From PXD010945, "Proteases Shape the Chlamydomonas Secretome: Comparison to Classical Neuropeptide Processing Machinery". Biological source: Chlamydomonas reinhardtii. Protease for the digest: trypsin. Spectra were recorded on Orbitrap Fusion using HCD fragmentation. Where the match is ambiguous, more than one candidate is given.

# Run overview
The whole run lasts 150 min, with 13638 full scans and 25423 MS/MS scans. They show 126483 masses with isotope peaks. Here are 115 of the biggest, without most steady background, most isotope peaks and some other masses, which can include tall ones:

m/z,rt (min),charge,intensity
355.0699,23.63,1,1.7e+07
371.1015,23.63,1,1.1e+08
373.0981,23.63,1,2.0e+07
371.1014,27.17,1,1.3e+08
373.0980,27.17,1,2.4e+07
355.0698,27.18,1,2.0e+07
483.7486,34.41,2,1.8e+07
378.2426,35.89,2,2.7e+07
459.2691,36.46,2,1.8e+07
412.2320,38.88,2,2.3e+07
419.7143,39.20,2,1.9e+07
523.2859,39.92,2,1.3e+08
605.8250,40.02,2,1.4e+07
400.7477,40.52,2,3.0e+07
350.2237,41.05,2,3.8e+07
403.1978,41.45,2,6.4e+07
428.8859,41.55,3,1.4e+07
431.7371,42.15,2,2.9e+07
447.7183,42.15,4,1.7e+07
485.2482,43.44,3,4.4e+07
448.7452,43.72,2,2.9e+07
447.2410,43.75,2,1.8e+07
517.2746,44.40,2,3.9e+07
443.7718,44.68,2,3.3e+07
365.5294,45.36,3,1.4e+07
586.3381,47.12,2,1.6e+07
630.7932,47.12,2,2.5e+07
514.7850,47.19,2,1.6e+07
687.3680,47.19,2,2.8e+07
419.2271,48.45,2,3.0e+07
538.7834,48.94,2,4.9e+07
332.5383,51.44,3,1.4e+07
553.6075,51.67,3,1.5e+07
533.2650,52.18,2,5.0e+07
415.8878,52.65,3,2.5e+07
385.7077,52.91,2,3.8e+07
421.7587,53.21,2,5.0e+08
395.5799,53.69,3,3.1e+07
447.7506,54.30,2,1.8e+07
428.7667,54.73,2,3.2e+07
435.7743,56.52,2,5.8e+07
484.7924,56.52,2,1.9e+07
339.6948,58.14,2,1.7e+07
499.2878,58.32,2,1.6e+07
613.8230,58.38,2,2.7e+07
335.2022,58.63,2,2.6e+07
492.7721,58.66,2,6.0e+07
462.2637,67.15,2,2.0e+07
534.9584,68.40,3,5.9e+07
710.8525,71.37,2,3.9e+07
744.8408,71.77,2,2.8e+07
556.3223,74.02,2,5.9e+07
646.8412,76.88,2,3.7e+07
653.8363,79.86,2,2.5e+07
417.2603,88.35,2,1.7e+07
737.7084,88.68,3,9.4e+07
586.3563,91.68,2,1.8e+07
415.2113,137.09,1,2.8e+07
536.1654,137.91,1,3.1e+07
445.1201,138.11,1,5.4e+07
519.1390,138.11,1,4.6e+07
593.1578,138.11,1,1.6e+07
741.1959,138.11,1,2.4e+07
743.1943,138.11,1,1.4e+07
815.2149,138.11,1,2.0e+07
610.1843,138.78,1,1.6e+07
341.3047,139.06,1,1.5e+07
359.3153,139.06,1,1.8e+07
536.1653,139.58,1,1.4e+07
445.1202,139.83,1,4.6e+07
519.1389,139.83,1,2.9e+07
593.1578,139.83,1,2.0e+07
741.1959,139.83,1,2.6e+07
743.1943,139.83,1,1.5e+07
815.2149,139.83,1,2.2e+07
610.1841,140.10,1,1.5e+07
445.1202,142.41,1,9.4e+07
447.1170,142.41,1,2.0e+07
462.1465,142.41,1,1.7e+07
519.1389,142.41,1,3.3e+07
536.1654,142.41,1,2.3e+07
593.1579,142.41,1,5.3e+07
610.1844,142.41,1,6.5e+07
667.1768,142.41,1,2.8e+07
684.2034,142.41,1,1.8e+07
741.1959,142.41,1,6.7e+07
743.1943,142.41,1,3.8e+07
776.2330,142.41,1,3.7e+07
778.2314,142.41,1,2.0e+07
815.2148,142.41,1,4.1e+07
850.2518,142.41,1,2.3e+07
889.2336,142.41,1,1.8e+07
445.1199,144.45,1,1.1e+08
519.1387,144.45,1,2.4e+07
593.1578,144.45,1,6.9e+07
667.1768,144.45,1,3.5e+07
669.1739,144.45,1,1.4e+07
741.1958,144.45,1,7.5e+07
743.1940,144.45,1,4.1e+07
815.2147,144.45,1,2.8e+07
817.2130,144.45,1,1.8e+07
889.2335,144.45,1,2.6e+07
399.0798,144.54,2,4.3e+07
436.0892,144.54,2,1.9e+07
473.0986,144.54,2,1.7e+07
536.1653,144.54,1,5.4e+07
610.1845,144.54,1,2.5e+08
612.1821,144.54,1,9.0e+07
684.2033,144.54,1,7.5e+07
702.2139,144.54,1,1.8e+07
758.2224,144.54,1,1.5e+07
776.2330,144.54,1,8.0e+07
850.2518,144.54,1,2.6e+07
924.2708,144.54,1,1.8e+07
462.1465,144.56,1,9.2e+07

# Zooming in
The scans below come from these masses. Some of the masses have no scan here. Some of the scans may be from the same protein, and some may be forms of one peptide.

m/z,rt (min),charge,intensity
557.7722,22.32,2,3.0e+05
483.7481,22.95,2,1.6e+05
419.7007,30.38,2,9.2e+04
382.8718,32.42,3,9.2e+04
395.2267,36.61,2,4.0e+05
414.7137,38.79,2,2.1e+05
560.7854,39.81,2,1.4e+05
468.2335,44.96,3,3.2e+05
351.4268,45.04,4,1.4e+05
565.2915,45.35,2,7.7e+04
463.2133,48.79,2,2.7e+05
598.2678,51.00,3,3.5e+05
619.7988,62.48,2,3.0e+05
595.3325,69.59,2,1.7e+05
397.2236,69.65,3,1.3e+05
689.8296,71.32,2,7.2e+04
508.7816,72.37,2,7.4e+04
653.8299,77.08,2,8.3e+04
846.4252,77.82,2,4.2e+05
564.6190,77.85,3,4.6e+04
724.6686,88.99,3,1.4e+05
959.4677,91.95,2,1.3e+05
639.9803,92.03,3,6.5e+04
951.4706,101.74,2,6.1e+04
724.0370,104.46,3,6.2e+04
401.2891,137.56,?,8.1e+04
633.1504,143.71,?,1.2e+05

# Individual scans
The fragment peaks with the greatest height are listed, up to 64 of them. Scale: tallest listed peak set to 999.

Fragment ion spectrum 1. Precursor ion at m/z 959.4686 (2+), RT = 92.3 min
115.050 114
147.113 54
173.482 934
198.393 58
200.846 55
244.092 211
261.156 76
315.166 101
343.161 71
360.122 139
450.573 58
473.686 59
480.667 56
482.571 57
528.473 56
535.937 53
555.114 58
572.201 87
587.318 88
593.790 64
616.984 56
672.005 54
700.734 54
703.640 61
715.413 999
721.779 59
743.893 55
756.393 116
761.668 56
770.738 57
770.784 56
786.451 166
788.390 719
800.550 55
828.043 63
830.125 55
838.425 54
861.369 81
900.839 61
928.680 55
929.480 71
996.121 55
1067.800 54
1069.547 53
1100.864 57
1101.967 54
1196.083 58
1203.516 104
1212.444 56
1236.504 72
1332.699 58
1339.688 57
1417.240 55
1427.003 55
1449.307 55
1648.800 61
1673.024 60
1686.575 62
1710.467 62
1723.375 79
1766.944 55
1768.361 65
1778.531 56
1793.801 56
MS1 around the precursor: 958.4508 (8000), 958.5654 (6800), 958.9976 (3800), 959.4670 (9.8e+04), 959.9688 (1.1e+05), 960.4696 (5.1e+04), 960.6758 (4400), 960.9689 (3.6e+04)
Marked peaks: 115.050 [b2], 147.113 [y1], 244.092 [b3], 261.156 [y2], 315.166 [a4], 343.161 [b4], 360.122 [int PM(+15.99)D], 715.413 [y6], 756.393 [y14-CH4SO(2+)], 786.451 [y7], 788.390 [y14(2+)], 1203.516 [b12]
Peptide: GGEVPM(+15.99)DETSLAPPFLNK, probable, 90%

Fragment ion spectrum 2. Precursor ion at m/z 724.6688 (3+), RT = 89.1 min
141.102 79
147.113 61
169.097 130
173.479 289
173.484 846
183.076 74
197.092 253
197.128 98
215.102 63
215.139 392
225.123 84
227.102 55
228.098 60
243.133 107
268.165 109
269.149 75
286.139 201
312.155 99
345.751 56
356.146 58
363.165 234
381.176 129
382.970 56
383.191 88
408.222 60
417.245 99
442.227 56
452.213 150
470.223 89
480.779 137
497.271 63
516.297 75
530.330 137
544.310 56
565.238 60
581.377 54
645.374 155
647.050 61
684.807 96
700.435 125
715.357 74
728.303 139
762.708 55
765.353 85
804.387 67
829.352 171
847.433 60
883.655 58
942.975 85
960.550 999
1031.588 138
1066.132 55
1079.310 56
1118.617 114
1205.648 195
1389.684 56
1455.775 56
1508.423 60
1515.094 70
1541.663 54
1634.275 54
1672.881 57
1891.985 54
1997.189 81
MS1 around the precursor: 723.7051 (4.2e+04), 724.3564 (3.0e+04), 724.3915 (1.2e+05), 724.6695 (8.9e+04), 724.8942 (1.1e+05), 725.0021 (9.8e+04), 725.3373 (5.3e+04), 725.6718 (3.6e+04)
Marked peaks: 312.155 [b3-NH3], 356.146 [y5-NH3(2+)], 383.191 [b4-NH3], 565.238 [y4], 684.807 [y11(2+)], 728.303 [y5], 765.353 [y6-CH4SO], 804.387 [b8], 829.352 [y6]
Peptide: LSQAAADFPEEALTYQDM(+15.99)R, uncertain, 60%

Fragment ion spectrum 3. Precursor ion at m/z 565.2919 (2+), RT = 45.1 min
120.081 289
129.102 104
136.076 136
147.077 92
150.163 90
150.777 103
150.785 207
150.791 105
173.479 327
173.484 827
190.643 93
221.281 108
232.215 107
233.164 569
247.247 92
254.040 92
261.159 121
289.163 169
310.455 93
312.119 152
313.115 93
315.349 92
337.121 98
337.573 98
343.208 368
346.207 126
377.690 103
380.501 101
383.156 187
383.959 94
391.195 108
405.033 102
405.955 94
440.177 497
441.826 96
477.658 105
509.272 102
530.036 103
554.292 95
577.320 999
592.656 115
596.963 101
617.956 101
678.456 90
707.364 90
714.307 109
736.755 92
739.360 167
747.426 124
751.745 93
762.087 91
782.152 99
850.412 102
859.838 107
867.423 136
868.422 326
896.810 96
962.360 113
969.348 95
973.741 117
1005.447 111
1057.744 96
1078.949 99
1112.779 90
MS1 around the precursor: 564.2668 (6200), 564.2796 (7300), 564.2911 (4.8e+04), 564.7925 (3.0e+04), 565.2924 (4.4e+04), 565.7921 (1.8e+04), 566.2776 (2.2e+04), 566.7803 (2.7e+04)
Marked peaks: 289.163 [y5(2+)], 312.119 [b3], 343.208 [y3], 383.156 [b4], 440.177 [b5], 577.320 [y5], 747.426 [y7]
Peptide: (-17.03)-QEAAGLPHPAR, secure, 99%
Probable second peptide in the scan: IFQTEYAQK (2+, m/z 564.29): 261.159 [b2], 346.207 [y3], 509.272 [y4], 739.360 [y6], 867.423 [y7]

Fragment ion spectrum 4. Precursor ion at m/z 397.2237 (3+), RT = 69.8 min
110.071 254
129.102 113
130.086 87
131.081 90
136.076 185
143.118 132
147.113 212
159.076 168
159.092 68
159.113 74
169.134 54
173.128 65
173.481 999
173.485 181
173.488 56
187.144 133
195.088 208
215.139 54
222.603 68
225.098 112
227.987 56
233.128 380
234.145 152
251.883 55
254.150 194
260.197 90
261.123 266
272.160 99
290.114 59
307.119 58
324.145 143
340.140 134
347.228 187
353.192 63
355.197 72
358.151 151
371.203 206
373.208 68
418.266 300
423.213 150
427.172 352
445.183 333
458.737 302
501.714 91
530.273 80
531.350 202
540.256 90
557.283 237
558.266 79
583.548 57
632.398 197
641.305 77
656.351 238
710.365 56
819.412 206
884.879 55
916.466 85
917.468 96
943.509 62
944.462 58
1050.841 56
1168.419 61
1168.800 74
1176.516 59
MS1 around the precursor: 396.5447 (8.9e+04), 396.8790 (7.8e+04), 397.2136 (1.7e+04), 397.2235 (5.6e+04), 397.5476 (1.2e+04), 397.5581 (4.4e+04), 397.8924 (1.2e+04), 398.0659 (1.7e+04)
Marked peaks: 110.071 [Imm-H], 129.102 [y1-H2O], 130.086 [y1-NH3], 136.076 [Imm-Y], 147.113 [y1], 195.088 [b2], 260.197 [y2], 340.140 [b3-H2O], 347.228 [y3], 358.151 [b3], 373.208 [int TIAS], 418.266 [y4], 427.172 [b4-H2O], 445.183 [b4], 530.273 [a5], 531.350 [y5], 540.256 [b5-H2O], 558.266 [b5], 632.398 [y6], 641.305 [b6-H2O]
Peptide: HGYSITIASIK, secure, 99%
Probable second peptide in the scan: TGLPYVWHSK (3+, m/z 396.54): 159.076 [b2], 234.145 [y2], 272.160 [b3], 371.203 [y3], 557.283 [y4], 656.351 [y5], 819.412 [y6], 916.466 [y7]

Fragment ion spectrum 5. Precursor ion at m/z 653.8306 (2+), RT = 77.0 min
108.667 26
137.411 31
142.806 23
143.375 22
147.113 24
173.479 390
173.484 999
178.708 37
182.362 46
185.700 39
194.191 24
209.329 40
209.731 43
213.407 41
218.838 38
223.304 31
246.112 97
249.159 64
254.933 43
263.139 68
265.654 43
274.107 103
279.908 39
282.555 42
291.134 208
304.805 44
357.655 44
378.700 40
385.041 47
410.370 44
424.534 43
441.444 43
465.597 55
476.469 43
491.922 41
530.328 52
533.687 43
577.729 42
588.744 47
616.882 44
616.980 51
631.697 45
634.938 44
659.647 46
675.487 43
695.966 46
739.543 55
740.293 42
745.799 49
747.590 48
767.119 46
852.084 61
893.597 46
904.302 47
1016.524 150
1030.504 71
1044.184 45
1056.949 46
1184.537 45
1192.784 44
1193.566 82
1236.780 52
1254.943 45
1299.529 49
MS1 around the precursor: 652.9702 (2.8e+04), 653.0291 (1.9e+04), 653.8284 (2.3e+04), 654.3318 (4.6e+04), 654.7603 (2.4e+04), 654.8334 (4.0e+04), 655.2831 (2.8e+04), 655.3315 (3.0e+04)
Marked peaks: 147.113 [y1], 249.159 [a2], 1030.504 [y9], 1193.566 [y10]
Peptide: LYNLPLSDDEK, uncertain, 40%

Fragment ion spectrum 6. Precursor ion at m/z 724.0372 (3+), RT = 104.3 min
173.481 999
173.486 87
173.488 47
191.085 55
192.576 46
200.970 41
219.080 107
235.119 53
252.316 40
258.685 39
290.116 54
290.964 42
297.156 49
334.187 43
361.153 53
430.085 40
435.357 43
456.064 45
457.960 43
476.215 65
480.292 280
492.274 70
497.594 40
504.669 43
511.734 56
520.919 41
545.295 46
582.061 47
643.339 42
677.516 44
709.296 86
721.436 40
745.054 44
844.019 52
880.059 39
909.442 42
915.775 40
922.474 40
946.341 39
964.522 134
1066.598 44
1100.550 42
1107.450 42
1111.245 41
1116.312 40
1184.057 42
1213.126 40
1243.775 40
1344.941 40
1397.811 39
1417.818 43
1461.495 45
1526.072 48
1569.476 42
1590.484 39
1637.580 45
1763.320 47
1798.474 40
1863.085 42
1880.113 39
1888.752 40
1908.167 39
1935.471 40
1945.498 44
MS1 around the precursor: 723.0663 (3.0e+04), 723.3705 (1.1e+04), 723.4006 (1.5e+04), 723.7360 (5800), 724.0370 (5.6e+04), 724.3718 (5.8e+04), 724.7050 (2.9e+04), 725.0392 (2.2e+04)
Marked peaks: 191.085 [a2], 219.080 [b2], 290.116 [b3], 297.156 [b4-CH4SO], 361.153 [b4], 480.292 [y4], 709.296 [b7], 721.436 [y7], 964.522 [y9]
Peptide: M(+15.99)AAAYGQLEAALNEAGIPHVK, probable, 90%

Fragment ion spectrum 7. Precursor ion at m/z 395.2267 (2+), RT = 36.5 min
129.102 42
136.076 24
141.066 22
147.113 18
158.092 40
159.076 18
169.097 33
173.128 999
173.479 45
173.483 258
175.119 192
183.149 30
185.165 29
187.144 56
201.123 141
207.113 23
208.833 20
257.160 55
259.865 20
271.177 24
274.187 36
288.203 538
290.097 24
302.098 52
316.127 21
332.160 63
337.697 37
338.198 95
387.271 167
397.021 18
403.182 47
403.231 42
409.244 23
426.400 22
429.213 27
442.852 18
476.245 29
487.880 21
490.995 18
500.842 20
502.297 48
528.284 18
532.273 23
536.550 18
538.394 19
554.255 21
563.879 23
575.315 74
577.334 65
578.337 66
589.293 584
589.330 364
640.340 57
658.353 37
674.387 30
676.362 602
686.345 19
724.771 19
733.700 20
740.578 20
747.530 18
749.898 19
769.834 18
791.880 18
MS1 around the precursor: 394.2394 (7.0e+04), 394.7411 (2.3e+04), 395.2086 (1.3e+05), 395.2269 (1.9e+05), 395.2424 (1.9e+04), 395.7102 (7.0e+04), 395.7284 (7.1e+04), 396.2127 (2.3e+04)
Marked peaks: 158.092 [y1-NH3], 173.128 [a2], 175.119 [y1], 201.123 [b2], 257.160 [y2-NH3], 274.187 [y2], 290.097 [int SSD], 387.271 [y3], 403.182 [b4], 502.297 [y4], 589.330 [y5], 658.353 [y6-H2O], 676.362 [y6]
Peptide: ISSDIVR, secure, 99%

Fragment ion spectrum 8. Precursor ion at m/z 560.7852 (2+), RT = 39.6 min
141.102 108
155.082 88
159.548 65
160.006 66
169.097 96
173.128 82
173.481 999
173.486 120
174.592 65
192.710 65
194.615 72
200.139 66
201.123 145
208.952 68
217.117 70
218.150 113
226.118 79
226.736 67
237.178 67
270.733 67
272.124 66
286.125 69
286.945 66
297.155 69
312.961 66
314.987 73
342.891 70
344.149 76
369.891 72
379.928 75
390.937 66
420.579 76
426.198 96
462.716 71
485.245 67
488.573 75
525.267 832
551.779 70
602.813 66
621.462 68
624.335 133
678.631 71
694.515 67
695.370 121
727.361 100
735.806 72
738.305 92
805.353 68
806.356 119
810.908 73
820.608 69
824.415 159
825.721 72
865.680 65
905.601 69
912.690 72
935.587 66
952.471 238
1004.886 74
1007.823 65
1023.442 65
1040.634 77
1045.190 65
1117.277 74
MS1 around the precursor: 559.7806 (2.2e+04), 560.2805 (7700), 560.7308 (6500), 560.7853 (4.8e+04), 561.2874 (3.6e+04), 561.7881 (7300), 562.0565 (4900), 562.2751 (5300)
Marked peaks: 141.102 [a2], 169.097 [b2], 200.139 [y2-H2O], 201.123 [y2-NH3], 218.150 [y2], 226.118 [b3], 272.124 [int AEA], 297.155 [b4], 426.198 [b5], 525.267 [y11(2+)], 551.779 [parent-H2O(2+)], 624.335 [y6], 695.370 [y7], 824.415 [y8], 952.471 [y10]
Peptide: APGAEASTAFAK, secure, 99%

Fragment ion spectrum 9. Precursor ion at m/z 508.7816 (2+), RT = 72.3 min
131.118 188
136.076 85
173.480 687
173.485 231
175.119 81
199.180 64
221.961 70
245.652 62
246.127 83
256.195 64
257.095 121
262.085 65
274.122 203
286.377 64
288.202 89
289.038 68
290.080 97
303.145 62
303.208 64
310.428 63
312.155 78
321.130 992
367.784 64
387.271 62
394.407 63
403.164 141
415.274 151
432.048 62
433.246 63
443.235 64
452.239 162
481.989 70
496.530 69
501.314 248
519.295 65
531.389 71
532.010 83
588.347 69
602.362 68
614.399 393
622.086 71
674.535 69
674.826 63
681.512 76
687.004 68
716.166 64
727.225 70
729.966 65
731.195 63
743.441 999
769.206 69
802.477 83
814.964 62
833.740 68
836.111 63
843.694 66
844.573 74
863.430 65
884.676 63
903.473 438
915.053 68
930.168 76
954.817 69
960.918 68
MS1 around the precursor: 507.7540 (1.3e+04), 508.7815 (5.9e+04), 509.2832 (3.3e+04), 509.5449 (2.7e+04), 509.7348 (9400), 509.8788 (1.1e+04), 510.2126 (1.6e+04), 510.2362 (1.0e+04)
Marked peaks: 175.119 [y1], 246.127 [a2], 274.122 [b2], 288.202 [y2], 387.271 [y3], 403.164 [b3], 443.235 [y7-H2O(2+)], 452.239 [y7(2+)], 501.314 [y4], 614.399 [y5], 743.441 [y6], 903.473 [y7]
Peptide: LC(+57.02)ELNVLR, secure, 99%

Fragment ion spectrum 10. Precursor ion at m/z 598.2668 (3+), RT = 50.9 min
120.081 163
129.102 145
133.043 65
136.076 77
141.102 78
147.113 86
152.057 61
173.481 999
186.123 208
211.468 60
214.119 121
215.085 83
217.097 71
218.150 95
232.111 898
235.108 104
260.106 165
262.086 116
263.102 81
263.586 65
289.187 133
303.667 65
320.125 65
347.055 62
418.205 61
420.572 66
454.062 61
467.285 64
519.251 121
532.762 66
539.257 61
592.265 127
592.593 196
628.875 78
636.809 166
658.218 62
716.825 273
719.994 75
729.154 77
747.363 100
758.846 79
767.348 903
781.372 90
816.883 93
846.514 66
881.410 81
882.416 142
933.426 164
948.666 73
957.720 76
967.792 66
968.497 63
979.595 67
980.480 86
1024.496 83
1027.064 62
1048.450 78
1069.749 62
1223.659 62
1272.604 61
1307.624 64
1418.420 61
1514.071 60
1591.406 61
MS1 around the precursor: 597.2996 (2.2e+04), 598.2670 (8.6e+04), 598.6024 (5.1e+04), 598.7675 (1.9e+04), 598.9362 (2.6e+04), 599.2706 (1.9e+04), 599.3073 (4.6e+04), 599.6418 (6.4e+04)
Marked peaks: 120.081 [Imm-F], 129.102 [y1-H2O], 133.043 [a1], 136.076 [Imm-Y], 147.113 [y1], 214.119 [int AAA], 218.150 [y2], 232.111 [a2], 235.108 [int YA], 260.106 [b2], 262.086 [int TC(+57.02)], 289.187 [y3], 592.265 [parent-H2O(3+)], 592.593 [parent-NH3(3+)], 636.809 [y11(2+)], 716.825 [y12(2+)], 767.348 [y13(2+)], 781.372 [y7], 816.883 [y14(2+)], 1024.496 [y9], 1272.604 [y11]
Peptide: C(+57.02)VTC(+57.02)FTDKEEYAAAK, secure, 99%

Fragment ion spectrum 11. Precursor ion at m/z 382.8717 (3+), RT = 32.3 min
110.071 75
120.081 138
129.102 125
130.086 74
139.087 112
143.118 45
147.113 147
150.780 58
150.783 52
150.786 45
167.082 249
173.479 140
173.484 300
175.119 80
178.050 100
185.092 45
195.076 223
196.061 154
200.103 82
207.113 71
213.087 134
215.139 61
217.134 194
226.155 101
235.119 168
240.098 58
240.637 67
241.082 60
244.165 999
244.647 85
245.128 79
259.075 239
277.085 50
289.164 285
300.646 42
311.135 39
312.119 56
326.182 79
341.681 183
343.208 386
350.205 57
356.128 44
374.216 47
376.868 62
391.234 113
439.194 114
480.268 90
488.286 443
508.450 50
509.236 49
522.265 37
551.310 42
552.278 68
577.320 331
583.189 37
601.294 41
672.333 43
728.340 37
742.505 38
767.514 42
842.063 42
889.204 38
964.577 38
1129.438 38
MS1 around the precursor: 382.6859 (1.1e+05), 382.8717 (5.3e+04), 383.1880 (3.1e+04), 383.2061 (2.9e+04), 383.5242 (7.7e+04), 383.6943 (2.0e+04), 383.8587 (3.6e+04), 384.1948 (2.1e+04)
Relative to scan 3, this peptide measures about 17.02 Da heavier. Shared peaks include that scan's y3, y5 and y5(2+).
Marked peaks: 110.071 [Imm-H], 175.119 [y1], 200.103 [int AAG], 240.098 [b2-H2O], 240.637 [y4(2+)], 241.082 [b2-NH3], 289.164 [y5(2+)], 311.135 [b3-H2O], 312.119 [b3-NH3], 326.182 [y3-NH3], 343.208 [y3], 374.216 [y7(2+)], 376.868 [parent-H2O(3+)], 439.194 [b5-H2O], 480.268 [y4], 552.278 [b6-H2O], 577.320 [y5]
Peptide: QEAAGLPHPAR, secure, 99%

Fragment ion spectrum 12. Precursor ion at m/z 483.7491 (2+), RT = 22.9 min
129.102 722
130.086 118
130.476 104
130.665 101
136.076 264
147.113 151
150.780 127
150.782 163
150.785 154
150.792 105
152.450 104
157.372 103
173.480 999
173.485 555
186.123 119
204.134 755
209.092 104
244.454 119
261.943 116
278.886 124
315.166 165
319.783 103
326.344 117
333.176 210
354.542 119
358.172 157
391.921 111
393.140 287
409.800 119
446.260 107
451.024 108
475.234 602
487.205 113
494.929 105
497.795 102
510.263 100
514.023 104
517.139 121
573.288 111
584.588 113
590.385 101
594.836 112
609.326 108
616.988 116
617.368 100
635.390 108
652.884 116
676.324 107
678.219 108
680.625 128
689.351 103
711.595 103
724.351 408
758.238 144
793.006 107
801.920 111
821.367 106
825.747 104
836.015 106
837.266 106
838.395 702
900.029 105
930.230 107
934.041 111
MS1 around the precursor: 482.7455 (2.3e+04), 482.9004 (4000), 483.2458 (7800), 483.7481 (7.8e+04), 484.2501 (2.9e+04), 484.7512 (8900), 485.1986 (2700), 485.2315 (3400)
Marked peaks: 129.102 [y1-H2O], 130.086 [y1-NH3], 136.076 [Imm-Y], 147.113 [y1], 186.123 [y2-H2O], 204.134 [y2], 315.166 [y3-H2O], 333.176 [y3], 358.172 [b3], 393.140 [int NDY], 446.260 [y4], 475.234 [parent-NH3(2+)], 609.326 [y5], 724.351 [y6], 821.367 [y7-NH3], 838.395 [y7]
Peptide: KNDYLEGK, secure, 99%

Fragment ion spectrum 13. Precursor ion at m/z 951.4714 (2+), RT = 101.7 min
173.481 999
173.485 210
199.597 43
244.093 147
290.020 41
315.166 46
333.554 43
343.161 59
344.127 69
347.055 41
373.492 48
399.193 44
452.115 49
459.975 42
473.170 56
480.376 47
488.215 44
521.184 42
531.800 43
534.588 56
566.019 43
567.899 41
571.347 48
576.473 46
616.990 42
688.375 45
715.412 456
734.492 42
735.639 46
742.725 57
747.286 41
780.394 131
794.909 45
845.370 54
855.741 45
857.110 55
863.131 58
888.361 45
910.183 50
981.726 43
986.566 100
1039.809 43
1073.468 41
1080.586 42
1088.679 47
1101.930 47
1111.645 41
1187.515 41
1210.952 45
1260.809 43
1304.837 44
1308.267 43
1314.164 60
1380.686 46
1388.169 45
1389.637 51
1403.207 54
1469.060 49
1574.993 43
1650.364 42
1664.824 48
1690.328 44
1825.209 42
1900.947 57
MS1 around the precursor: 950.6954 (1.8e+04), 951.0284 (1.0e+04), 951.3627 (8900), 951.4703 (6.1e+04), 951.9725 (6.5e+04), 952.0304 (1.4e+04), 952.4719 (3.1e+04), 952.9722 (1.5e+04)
Against scan 1, this peptide measures about 15.99 Da lighter. Recurring here: that scan's b3, b4 and y6. Shifted by that mass, divided by the ion's charge: that scan's b12 to 1187.515, y14(2+) to 780.394.
Marked peaks: 244.093 [b3], 315.166 [a4], 343.161 [b4], 715.412 [y6], 780.394 [y14(2+)], 986.566 [y9], 1187.515 [b12]
Peptide: GGEVPMDETSLAPPFLNK, uncertain, 60%

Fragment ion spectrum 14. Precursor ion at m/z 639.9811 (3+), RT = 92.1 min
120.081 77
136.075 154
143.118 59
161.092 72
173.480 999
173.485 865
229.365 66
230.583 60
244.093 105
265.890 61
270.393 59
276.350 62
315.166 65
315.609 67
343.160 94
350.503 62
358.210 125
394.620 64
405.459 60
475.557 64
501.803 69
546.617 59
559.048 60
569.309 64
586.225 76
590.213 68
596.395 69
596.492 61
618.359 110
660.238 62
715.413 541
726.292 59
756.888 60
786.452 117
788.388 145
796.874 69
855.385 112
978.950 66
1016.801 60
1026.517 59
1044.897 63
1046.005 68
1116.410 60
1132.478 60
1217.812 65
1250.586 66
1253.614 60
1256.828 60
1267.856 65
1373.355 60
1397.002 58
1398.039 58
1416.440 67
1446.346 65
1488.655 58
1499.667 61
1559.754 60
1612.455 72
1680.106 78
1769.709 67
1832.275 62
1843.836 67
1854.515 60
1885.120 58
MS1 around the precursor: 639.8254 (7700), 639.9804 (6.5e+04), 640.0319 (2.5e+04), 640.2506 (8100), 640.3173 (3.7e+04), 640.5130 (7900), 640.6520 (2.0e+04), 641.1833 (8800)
The same neutral mass as scan 1, at another charge and at about the same time. Shared peaks include scan 1's b3, b4, y6, y7 and y14(2+).
Marked peaks: 120.081 [Imm-F], 244.093 [b3], 315.166 [a4], 343.160 [b4], 358.210 [y6(2+)], 569.309 [int PPFLN], 590.213 [int PM(+15.99)DET], 618.359 [y5], 715.413 [y6], 786.452 [y7], 788.388 [y14(2+)], 1132.478 [b11]
Peptide: GGEVPM(+15.99)DETSLAPPFLNK, probable, 90%

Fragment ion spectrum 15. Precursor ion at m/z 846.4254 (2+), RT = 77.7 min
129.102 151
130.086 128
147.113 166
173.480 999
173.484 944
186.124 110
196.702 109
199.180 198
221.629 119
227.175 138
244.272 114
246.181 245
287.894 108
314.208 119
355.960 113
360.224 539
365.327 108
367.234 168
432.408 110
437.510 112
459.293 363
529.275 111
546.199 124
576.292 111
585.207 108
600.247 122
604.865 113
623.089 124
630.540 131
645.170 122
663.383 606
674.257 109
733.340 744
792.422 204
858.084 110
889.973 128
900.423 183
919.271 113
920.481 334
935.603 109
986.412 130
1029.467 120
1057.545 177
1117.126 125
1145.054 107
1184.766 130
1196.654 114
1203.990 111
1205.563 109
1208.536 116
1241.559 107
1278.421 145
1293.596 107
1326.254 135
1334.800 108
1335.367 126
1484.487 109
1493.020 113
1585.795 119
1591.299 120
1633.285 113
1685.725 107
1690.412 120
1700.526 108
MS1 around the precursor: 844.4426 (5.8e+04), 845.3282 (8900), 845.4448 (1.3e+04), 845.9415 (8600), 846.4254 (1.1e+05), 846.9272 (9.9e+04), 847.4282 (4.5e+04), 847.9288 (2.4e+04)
Marked peaks: 129.102 [y1-H2O], 130.086 [y1-NH3], 147.113 [y1], 199.180 [a2], 227.175 [b2], 246.181 [y2], 314.208 [b3], 360.224 [y3], 367.234 [b4-H2O], 459.293 [y4], 529.275 [y10(2+)], 663.383 [y6], 733.340 [y14(2+)], 792.422 [y7], 900.423 [b9], 920.481 [y9], 1029.467 [b10], 1057.545 [y10], 1208.536 [y11]
Peptide: LISAVC(+47.98)HGAEGFVNVK, probable, 90%

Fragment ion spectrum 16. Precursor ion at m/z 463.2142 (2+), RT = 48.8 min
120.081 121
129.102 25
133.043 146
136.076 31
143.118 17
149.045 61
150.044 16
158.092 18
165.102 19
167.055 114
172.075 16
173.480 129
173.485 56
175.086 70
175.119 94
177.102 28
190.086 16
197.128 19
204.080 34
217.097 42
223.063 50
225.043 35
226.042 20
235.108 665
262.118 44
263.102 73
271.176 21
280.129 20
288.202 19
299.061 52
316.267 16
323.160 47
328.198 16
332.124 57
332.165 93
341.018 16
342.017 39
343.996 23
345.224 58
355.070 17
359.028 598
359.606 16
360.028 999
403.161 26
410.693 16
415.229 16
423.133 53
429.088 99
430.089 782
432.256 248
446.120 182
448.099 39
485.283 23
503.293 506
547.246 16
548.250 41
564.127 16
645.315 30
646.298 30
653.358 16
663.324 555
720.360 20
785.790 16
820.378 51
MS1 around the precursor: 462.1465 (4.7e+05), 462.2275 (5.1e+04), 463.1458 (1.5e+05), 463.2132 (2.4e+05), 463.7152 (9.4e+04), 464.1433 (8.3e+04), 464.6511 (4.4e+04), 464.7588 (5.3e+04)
Marked peaks: 120.081 [Imm-F], 133.043 [Imm-C(cam)], 158.092 [y1-NH3], 175.119 [y1], 235.108 [a2], 263.102 [b2], 271.176 [y2-NH3], 288.202 [y2], 323.160 [y6-H2O(2+)], 328.198 [y3-NH3], 332.165 [y6(2+)], 345.224 [y3], 415.229 [y4-NH3], 423.133 [b3], 432.256 [y4], 485.283 [y5-H2O], 503.293 [y5], 645.315 [y6-H2O], 646.298 [y6-NH3], 663.324 [y6]
Peptide: DFC(+57.02)ASGLR, secure, 99%

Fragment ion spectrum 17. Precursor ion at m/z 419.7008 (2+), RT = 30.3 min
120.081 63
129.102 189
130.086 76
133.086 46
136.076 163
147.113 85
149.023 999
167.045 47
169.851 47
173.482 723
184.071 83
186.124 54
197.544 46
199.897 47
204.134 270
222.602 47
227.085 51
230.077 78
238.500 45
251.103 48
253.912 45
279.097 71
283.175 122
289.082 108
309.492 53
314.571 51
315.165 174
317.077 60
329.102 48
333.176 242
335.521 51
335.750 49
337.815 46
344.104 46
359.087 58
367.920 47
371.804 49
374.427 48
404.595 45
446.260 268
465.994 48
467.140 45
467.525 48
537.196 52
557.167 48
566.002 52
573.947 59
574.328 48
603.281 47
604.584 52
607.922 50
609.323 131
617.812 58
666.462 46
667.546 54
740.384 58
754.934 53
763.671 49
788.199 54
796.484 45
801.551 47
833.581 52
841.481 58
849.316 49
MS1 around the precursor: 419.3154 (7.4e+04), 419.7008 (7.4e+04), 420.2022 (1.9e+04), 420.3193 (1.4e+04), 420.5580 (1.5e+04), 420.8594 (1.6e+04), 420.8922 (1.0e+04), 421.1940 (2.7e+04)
Relative to scan 12, this peptide measures about 128.10 Da lighter. Recurring here: that scan's y1, y2, y3, y4 and y5. Moved by the same mass: that scan's b3 to 230.077 (b2 here).
Marked peaks: 129.102 [y1-H2O], 130.086 [y1-NH3], 136.076 [Imm-Y], 147.113 [y1], 186.124 [y2-H2O], 204.134 [y2], 230.077 [b2], 315.165 [y3-H2O], 333.176 [y3], 446.260 [y4], 609.323 [y5]
Peptide: NDYLEGK, secure, 99%

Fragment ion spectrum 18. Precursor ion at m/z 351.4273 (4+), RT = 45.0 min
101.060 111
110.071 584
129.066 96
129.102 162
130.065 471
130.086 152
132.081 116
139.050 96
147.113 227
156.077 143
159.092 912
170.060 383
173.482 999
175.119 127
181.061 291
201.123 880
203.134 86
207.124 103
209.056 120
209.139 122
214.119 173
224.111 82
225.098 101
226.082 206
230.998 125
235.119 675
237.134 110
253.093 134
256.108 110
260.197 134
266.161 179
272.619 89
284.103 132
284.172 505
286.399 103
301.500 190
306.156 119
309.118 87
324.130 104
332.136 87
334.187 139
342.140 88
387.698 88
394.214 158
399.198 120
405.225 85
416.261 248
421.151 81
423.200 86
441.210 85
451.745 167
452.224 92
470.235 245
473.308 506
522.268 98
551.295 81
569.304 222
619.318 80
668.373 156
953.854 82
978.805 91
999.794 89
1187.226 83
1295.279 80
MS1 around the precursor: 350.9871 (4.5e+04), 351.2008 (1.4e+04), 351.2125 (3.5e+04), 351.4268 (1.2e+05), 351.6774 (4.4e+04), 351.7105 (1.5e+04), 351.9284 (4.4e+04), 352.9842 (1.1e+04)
Marked peaks: 110.071 [Imm-H], 129.102 [y1-H2O], 130.086 [y1-NH3], 147.113 [y1], 159.092 [Imm-W], 226.082 [b2-H2O], 266.161 [y2-H2O], 284.172 [y2], 301.500 [y8(3+)], 306.156 [int APH], 324.130 [int ADH], 334.187 [int PHV], 394.214 [y7-H2O(2+)], 399.198 [y3], 405.225 [int APHV], 423.200 [int VADH], 451.745 [y8(2+)], 452.224 [y4-H2O], 470.235 [y4], 551.295 [y5-H2O], 569.304 [y5], 619.318 [int PHVVAD], 668.373 [y6]
Peptide: ENWAPHVVADHK, secure, 99%

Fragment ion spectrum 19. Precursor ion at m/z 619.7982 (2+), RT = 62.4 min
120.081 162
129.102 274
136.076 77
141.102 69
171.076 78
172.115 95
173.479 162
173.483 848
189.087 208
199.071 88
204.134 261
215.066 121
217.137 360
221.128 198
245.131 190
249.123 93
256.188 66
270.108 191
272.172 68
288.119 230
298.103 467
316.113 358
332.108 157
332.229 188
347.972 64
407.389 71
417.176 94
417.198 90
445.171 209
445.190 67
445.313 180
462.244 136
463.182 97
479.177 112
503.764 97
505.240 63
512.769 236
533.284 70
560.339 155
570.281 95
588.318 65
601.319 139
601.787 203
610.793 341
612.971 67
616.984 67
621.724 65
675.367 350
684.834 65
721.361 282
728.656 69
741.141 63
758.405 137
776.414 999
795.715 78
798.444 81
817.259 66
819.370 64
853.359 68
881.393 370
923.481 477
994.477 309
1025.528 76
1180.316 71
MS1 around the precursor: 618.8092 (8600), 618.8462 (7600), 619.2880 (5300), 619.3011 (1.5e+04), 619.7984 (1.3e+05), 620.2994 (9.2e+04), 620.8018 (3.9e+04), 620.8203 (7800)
Marked peaks: 120.081 [Imm-F], 129.102 [y1-H2O], 204.134 [y2], 215.066 [b2], 221.128 [int TF-CO], 249.123 [int TF], 288.119 [a3], 298.103 [b3-H2O], 316.113 [b3], 332.108 [int TDD], 332.229 [y3], 445.171 [b4-H2O], 445.190 [int TDDL], 445.313 [y4], 462.244 [y8(2+)], 463.182 [b4], 479.177 [int FTDD], 503.764 [y9-H2O(2+)], 512.769 [y9(2+)], 560.339 [y5], 570.281 [y10(2+)], 610.793 [parent-H2O(2+)], 675.367 [y6], 758.405 [y7-H2O], 776.414 [y7], 923.481 [y8]
Peptide: (+42.01)-GDTFTDDLKGK, secure, 99%

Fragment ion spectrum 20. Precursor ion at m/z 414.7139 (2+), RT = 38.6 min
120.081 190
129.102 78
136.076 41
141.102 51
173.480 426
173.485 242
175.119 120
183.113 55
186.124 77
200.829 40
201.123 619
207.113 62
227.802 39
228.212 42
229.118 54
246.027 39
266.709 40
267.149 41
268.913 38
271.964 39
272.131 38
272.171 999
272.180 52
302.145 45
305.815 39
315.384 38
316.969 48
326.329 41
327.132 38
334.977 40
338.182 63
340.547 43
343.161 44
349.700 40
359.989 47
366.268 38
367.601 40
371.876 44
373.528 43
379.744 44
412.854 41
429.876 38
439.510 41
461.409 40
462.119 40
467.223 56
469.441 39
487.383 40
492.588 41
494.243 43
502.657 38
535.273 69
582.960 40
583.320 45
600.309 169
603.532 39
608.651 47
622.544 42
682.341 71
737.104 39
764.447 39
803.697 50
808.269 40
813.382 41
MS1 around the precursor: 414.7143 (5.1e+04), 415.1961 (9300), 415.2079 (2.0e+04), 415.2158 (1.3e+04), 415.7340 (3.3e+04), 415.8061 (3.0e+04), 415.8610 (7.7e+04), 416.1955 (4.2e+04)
Marked peaks: 175.119 [y1], 201.123 [a2], 229.118 [b2], 272.171 [y2], 343.161 [b3], 600.309 [y5]
Peptide: DLNVDPR, favoured, 80%

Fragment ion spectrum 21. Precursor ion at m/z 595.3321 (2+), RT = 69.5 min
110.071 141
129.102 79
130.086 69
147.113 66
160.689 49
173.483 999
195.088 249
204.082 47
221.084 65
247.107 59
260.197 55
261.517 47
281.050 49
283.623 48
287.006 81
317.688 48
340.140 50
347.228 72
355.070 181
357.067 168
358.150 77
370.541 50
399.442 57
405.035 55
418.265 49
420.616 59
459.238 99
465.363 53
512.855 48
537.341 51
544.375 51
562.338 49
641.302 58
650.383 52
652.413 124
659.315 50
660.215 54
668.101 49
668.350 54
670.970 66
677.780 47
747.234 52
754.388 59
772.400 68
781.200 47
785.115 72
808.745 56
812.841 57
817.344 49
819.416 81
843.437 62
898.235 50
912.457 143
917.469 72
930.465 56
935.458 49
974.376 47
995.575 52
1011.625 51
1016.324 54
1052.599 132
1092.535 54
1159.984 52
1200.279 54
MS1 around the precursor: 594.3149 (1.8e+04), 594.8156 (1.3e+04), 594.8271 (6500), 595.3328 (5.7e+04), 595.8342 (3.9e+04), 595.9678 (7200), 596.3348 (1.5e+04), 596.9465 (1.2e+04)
Same neutral mass as scan 4, at another charge and at about the same time. Recurring here: that scan's b2, b3, y1, y2, y3 and y4.
Marked peaks: 110.071 [Imm-H], 129.102 [y1-H2O], 130.086 [y1-NH3], 147.113 [y1], 195.088 [b2], 260.197 [y2], 340.140 [b3-H2O], 347.228 [y3], 358.150 [b3], 418.265 [y4], 641.302 [b6-H2O], 659.315 [b6], 754.388 [b7-H2O], 772.400 [b7], 843.437 [b8], 912.457 [b9-H2O], 930.465 [b9], 995.575 [y9], 1052.599 [y10]
Peptide: HGYSITIASIK, secure, 99%

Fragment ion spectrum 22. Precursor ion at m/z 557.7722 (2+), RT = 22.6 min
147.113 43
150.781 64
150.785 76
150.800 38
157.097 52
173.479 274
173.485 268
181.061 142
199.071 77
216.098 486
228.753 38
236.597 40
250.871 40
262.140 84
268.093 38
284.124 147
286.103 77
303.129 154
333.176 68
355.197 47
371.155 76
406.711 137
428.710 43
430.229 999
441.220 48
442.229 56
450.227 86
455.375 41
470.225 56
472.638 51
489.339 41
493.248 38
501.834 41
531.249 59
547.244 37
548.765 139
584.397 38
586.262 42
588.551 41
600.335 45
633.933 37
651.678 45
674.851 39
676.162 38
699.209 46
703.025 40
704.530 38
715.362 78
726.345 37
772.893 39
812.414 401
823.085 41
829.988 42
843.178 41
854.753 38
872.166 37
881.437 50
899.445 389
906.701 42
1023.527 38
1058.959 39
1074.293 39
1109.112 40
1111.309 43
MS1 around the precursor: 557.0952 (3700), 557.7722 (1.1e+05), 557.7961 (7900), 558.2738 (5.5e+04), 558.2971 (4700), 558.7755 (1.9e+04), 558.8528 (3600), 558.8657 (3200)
Marked peaks: 147.113 [y1], 199.071 [b2-NH3], 216.098 [b2], 262.140 [y2], 284.124 [int PDA], 286.103 [b3-NH3], 303.129 [b3], 333.176 [y3], 371.155 [int SPDA], 406.711 [y8(2+)], 430.229 [y4], 441.220 [y9-H2O(2+)], 450.227 [y9(2+)], 548.765 [parent-H2O(2+)], 600.335 [y6], 715.362 [y7], 812.414 [y8], 881.437 [y9-H2O], 899.445 [y9]
Peptide: SQSPDAVPADK, secure, 99%

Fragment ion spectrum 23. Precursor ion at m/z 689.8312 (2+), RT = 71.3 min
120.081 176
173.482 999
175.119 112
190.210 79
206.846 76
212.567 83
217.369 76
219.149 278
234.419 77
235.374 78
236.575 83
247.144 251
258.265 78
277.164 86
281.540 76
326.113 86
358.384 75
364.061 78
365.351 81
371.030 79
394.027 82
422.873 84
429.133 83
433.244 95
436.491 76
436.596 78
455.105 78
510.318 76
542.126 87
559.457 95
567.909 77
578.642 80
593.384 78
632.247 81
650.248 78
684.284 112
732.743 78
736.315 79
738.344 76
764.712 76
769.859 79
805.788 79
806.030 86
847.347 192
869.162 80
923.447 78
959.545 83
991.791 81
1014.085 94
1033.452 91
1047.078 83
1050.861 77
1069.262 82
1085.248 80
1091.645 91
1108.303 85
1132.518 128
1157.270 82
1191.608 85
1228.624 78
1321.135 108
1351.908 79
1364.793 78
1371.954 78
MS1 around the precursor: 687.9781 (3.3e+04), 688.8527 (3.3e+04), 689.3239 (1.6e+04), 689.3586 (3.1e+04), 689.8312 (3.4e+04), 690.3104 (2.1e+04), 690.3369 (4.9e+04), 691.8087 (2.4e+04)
Marked peaks: 120.081 [Imm-F], 219.149 [a2], 247.144 [b2], 433.244 [b4], 684.284 [y6], 847.347 [y7], 1033.452 [y9], 1132.518 [y10]
Peptide: VFVSVYSDDYGK, probable, 90%

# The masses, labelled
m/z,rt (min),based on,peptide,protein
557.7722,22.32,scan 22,SQSPDAVPADK,Lupus La protein (A0A2K3CQH8)
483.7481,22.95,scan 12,KNDYLEGK,Lupus La protein (A0A2K3CQH8)
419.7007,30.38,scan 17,NDYLEGK,Lupus La protein (A0A2K3CQH8)
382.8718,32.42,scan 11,QEAAGLPHPAR,Aminotransferase class I/classII large domain-containing protein (A0A2K3DRG3)
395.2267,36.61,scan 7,ISSDIVR,Aminotransferase class I/classII large domain-containing protein (A0A2K3DRG3)
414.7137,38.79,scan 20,DLNVDPR (uncertain),"Methyltransferase type 11 domain-containing protein (A0A2K3DPB0), if the peptide is right"
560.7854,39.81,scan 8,APGAEASTAFAK,Uncharacterized protein (A0A2K3D3C9)
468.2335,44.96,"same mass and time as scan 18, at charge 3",ENWAPHVVADHK,DJ-1/PfpI domain-containing protein (A8JFZ4)
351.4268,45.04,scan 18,ENWAPHVVADHK,DJ-1/PfpI domain-containing protein (A8JFZ4)
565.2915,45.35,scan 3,(-17.03)-QEAAGLPHPAR,Aminotransferase class I/classII large domain-containing protein (A0A2K3DRG3)
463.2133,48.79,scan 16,DFC(+57.02)ASGLR,Aminotransferase class I/classII large domain-containing protein (A0A2K3DRG3)
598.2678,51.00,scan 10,C(+57.02)VTC(+57.02)FTDKEEYAAAK,DJ-1/PfpI domain-containing protein (A8JFZ4)
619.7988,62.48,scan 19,(+42.01)-GDTFTDDLKGK,Lupus La protein (A0A2K3CQH8)
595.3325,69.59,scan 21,HGYSITIASIK,DJ-1/PfpI domain-containing protein (A8JFZ4)
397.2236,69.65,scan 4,HGYSITIASIK,DJ-1/PfpI domain-containing protein (A8JFZ4)
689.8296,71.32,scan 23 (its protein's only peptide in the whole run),VFVSVYSDDYGK,Ribosome-binding factor A (A0A2K3E3V8) (rests on one peptide)
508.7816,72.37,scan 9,LC(+57.02)ELNVLR,Carbonic anhydrase (A0A2K3D1I6)
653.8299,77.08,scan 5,LYNLPLSDDEK (only a guess),"Uncharacterized protein (A0A2K3D3C9), if the peptide is right"
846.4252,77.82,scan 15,LISAVC(+47.98)HGAEGFVNVK,DJ-1/PfpI domain-containing protein (A8JFZ4)
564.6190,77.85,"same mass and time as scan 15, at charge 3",LISAVC(+47.98)HGAEGFVNVK,DJ-1/PfpI domain-containing protein (A8JFZ4)
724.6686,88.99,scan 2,LSQAAADFPEEALTYQDM(+15.99)R (uncertain),"Aminotransferase class I/classII large domain-containing protein (A0A2K3DRG3), if the peptide is right"
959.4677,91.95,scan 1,GGEVPM(+15.99)DETSLAPPFLNK,DJ-1/PfpI domain-containing protein (A8JFZ4)
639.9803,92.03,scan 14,GGEVPM(+15.99)DETSLAPPFLNK,DJ-1/PfpI domain-containing protein (A8JFZ4)
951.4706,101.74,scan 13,GGEVPMDETSLAPPFLNK (uncertain),"DJ-1/PfpI domain-containing protein (A8JFZ4), if the peptide is right"
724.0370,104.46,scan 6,M(+15.99)AAAYGQLEAALNEAGIPHVK,Aminotransferase class I/classII large domain-containing protein (A0A2K3DRG3)
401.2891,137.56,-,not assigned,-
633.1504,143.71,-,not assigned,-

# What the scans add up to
- Scans 1, 4, 10, 14, 15, 18 and 21: 5 peptides of DJ-1/PfpI domain-containing protein (CHLRE_01g004950v5, A8JFZ4). These scans cover residues 39-67, 130-145, 157-171 and 195-206 of its 229 residues. Scan 13 may belong here too.
- Scans 3, 6, 7, 11 and 16: 4 peptides of Aminotransferase class I/classII large domain-containing protein (CHLRE_06g306400v5, A0A2K3DRG3). These scans cover residues 26-32, 232-242, 256-263 and 316-336 of its 422 residues. Scan 2 may belong here too.
- Scans 12, 17, 19 and 22: 4 peptides of Lupus La protein (CHLRE_17g724200v5, A0A2K3CQH8). These scans cover residues 2-12, 63-73 and 189-196 of its 468 residues.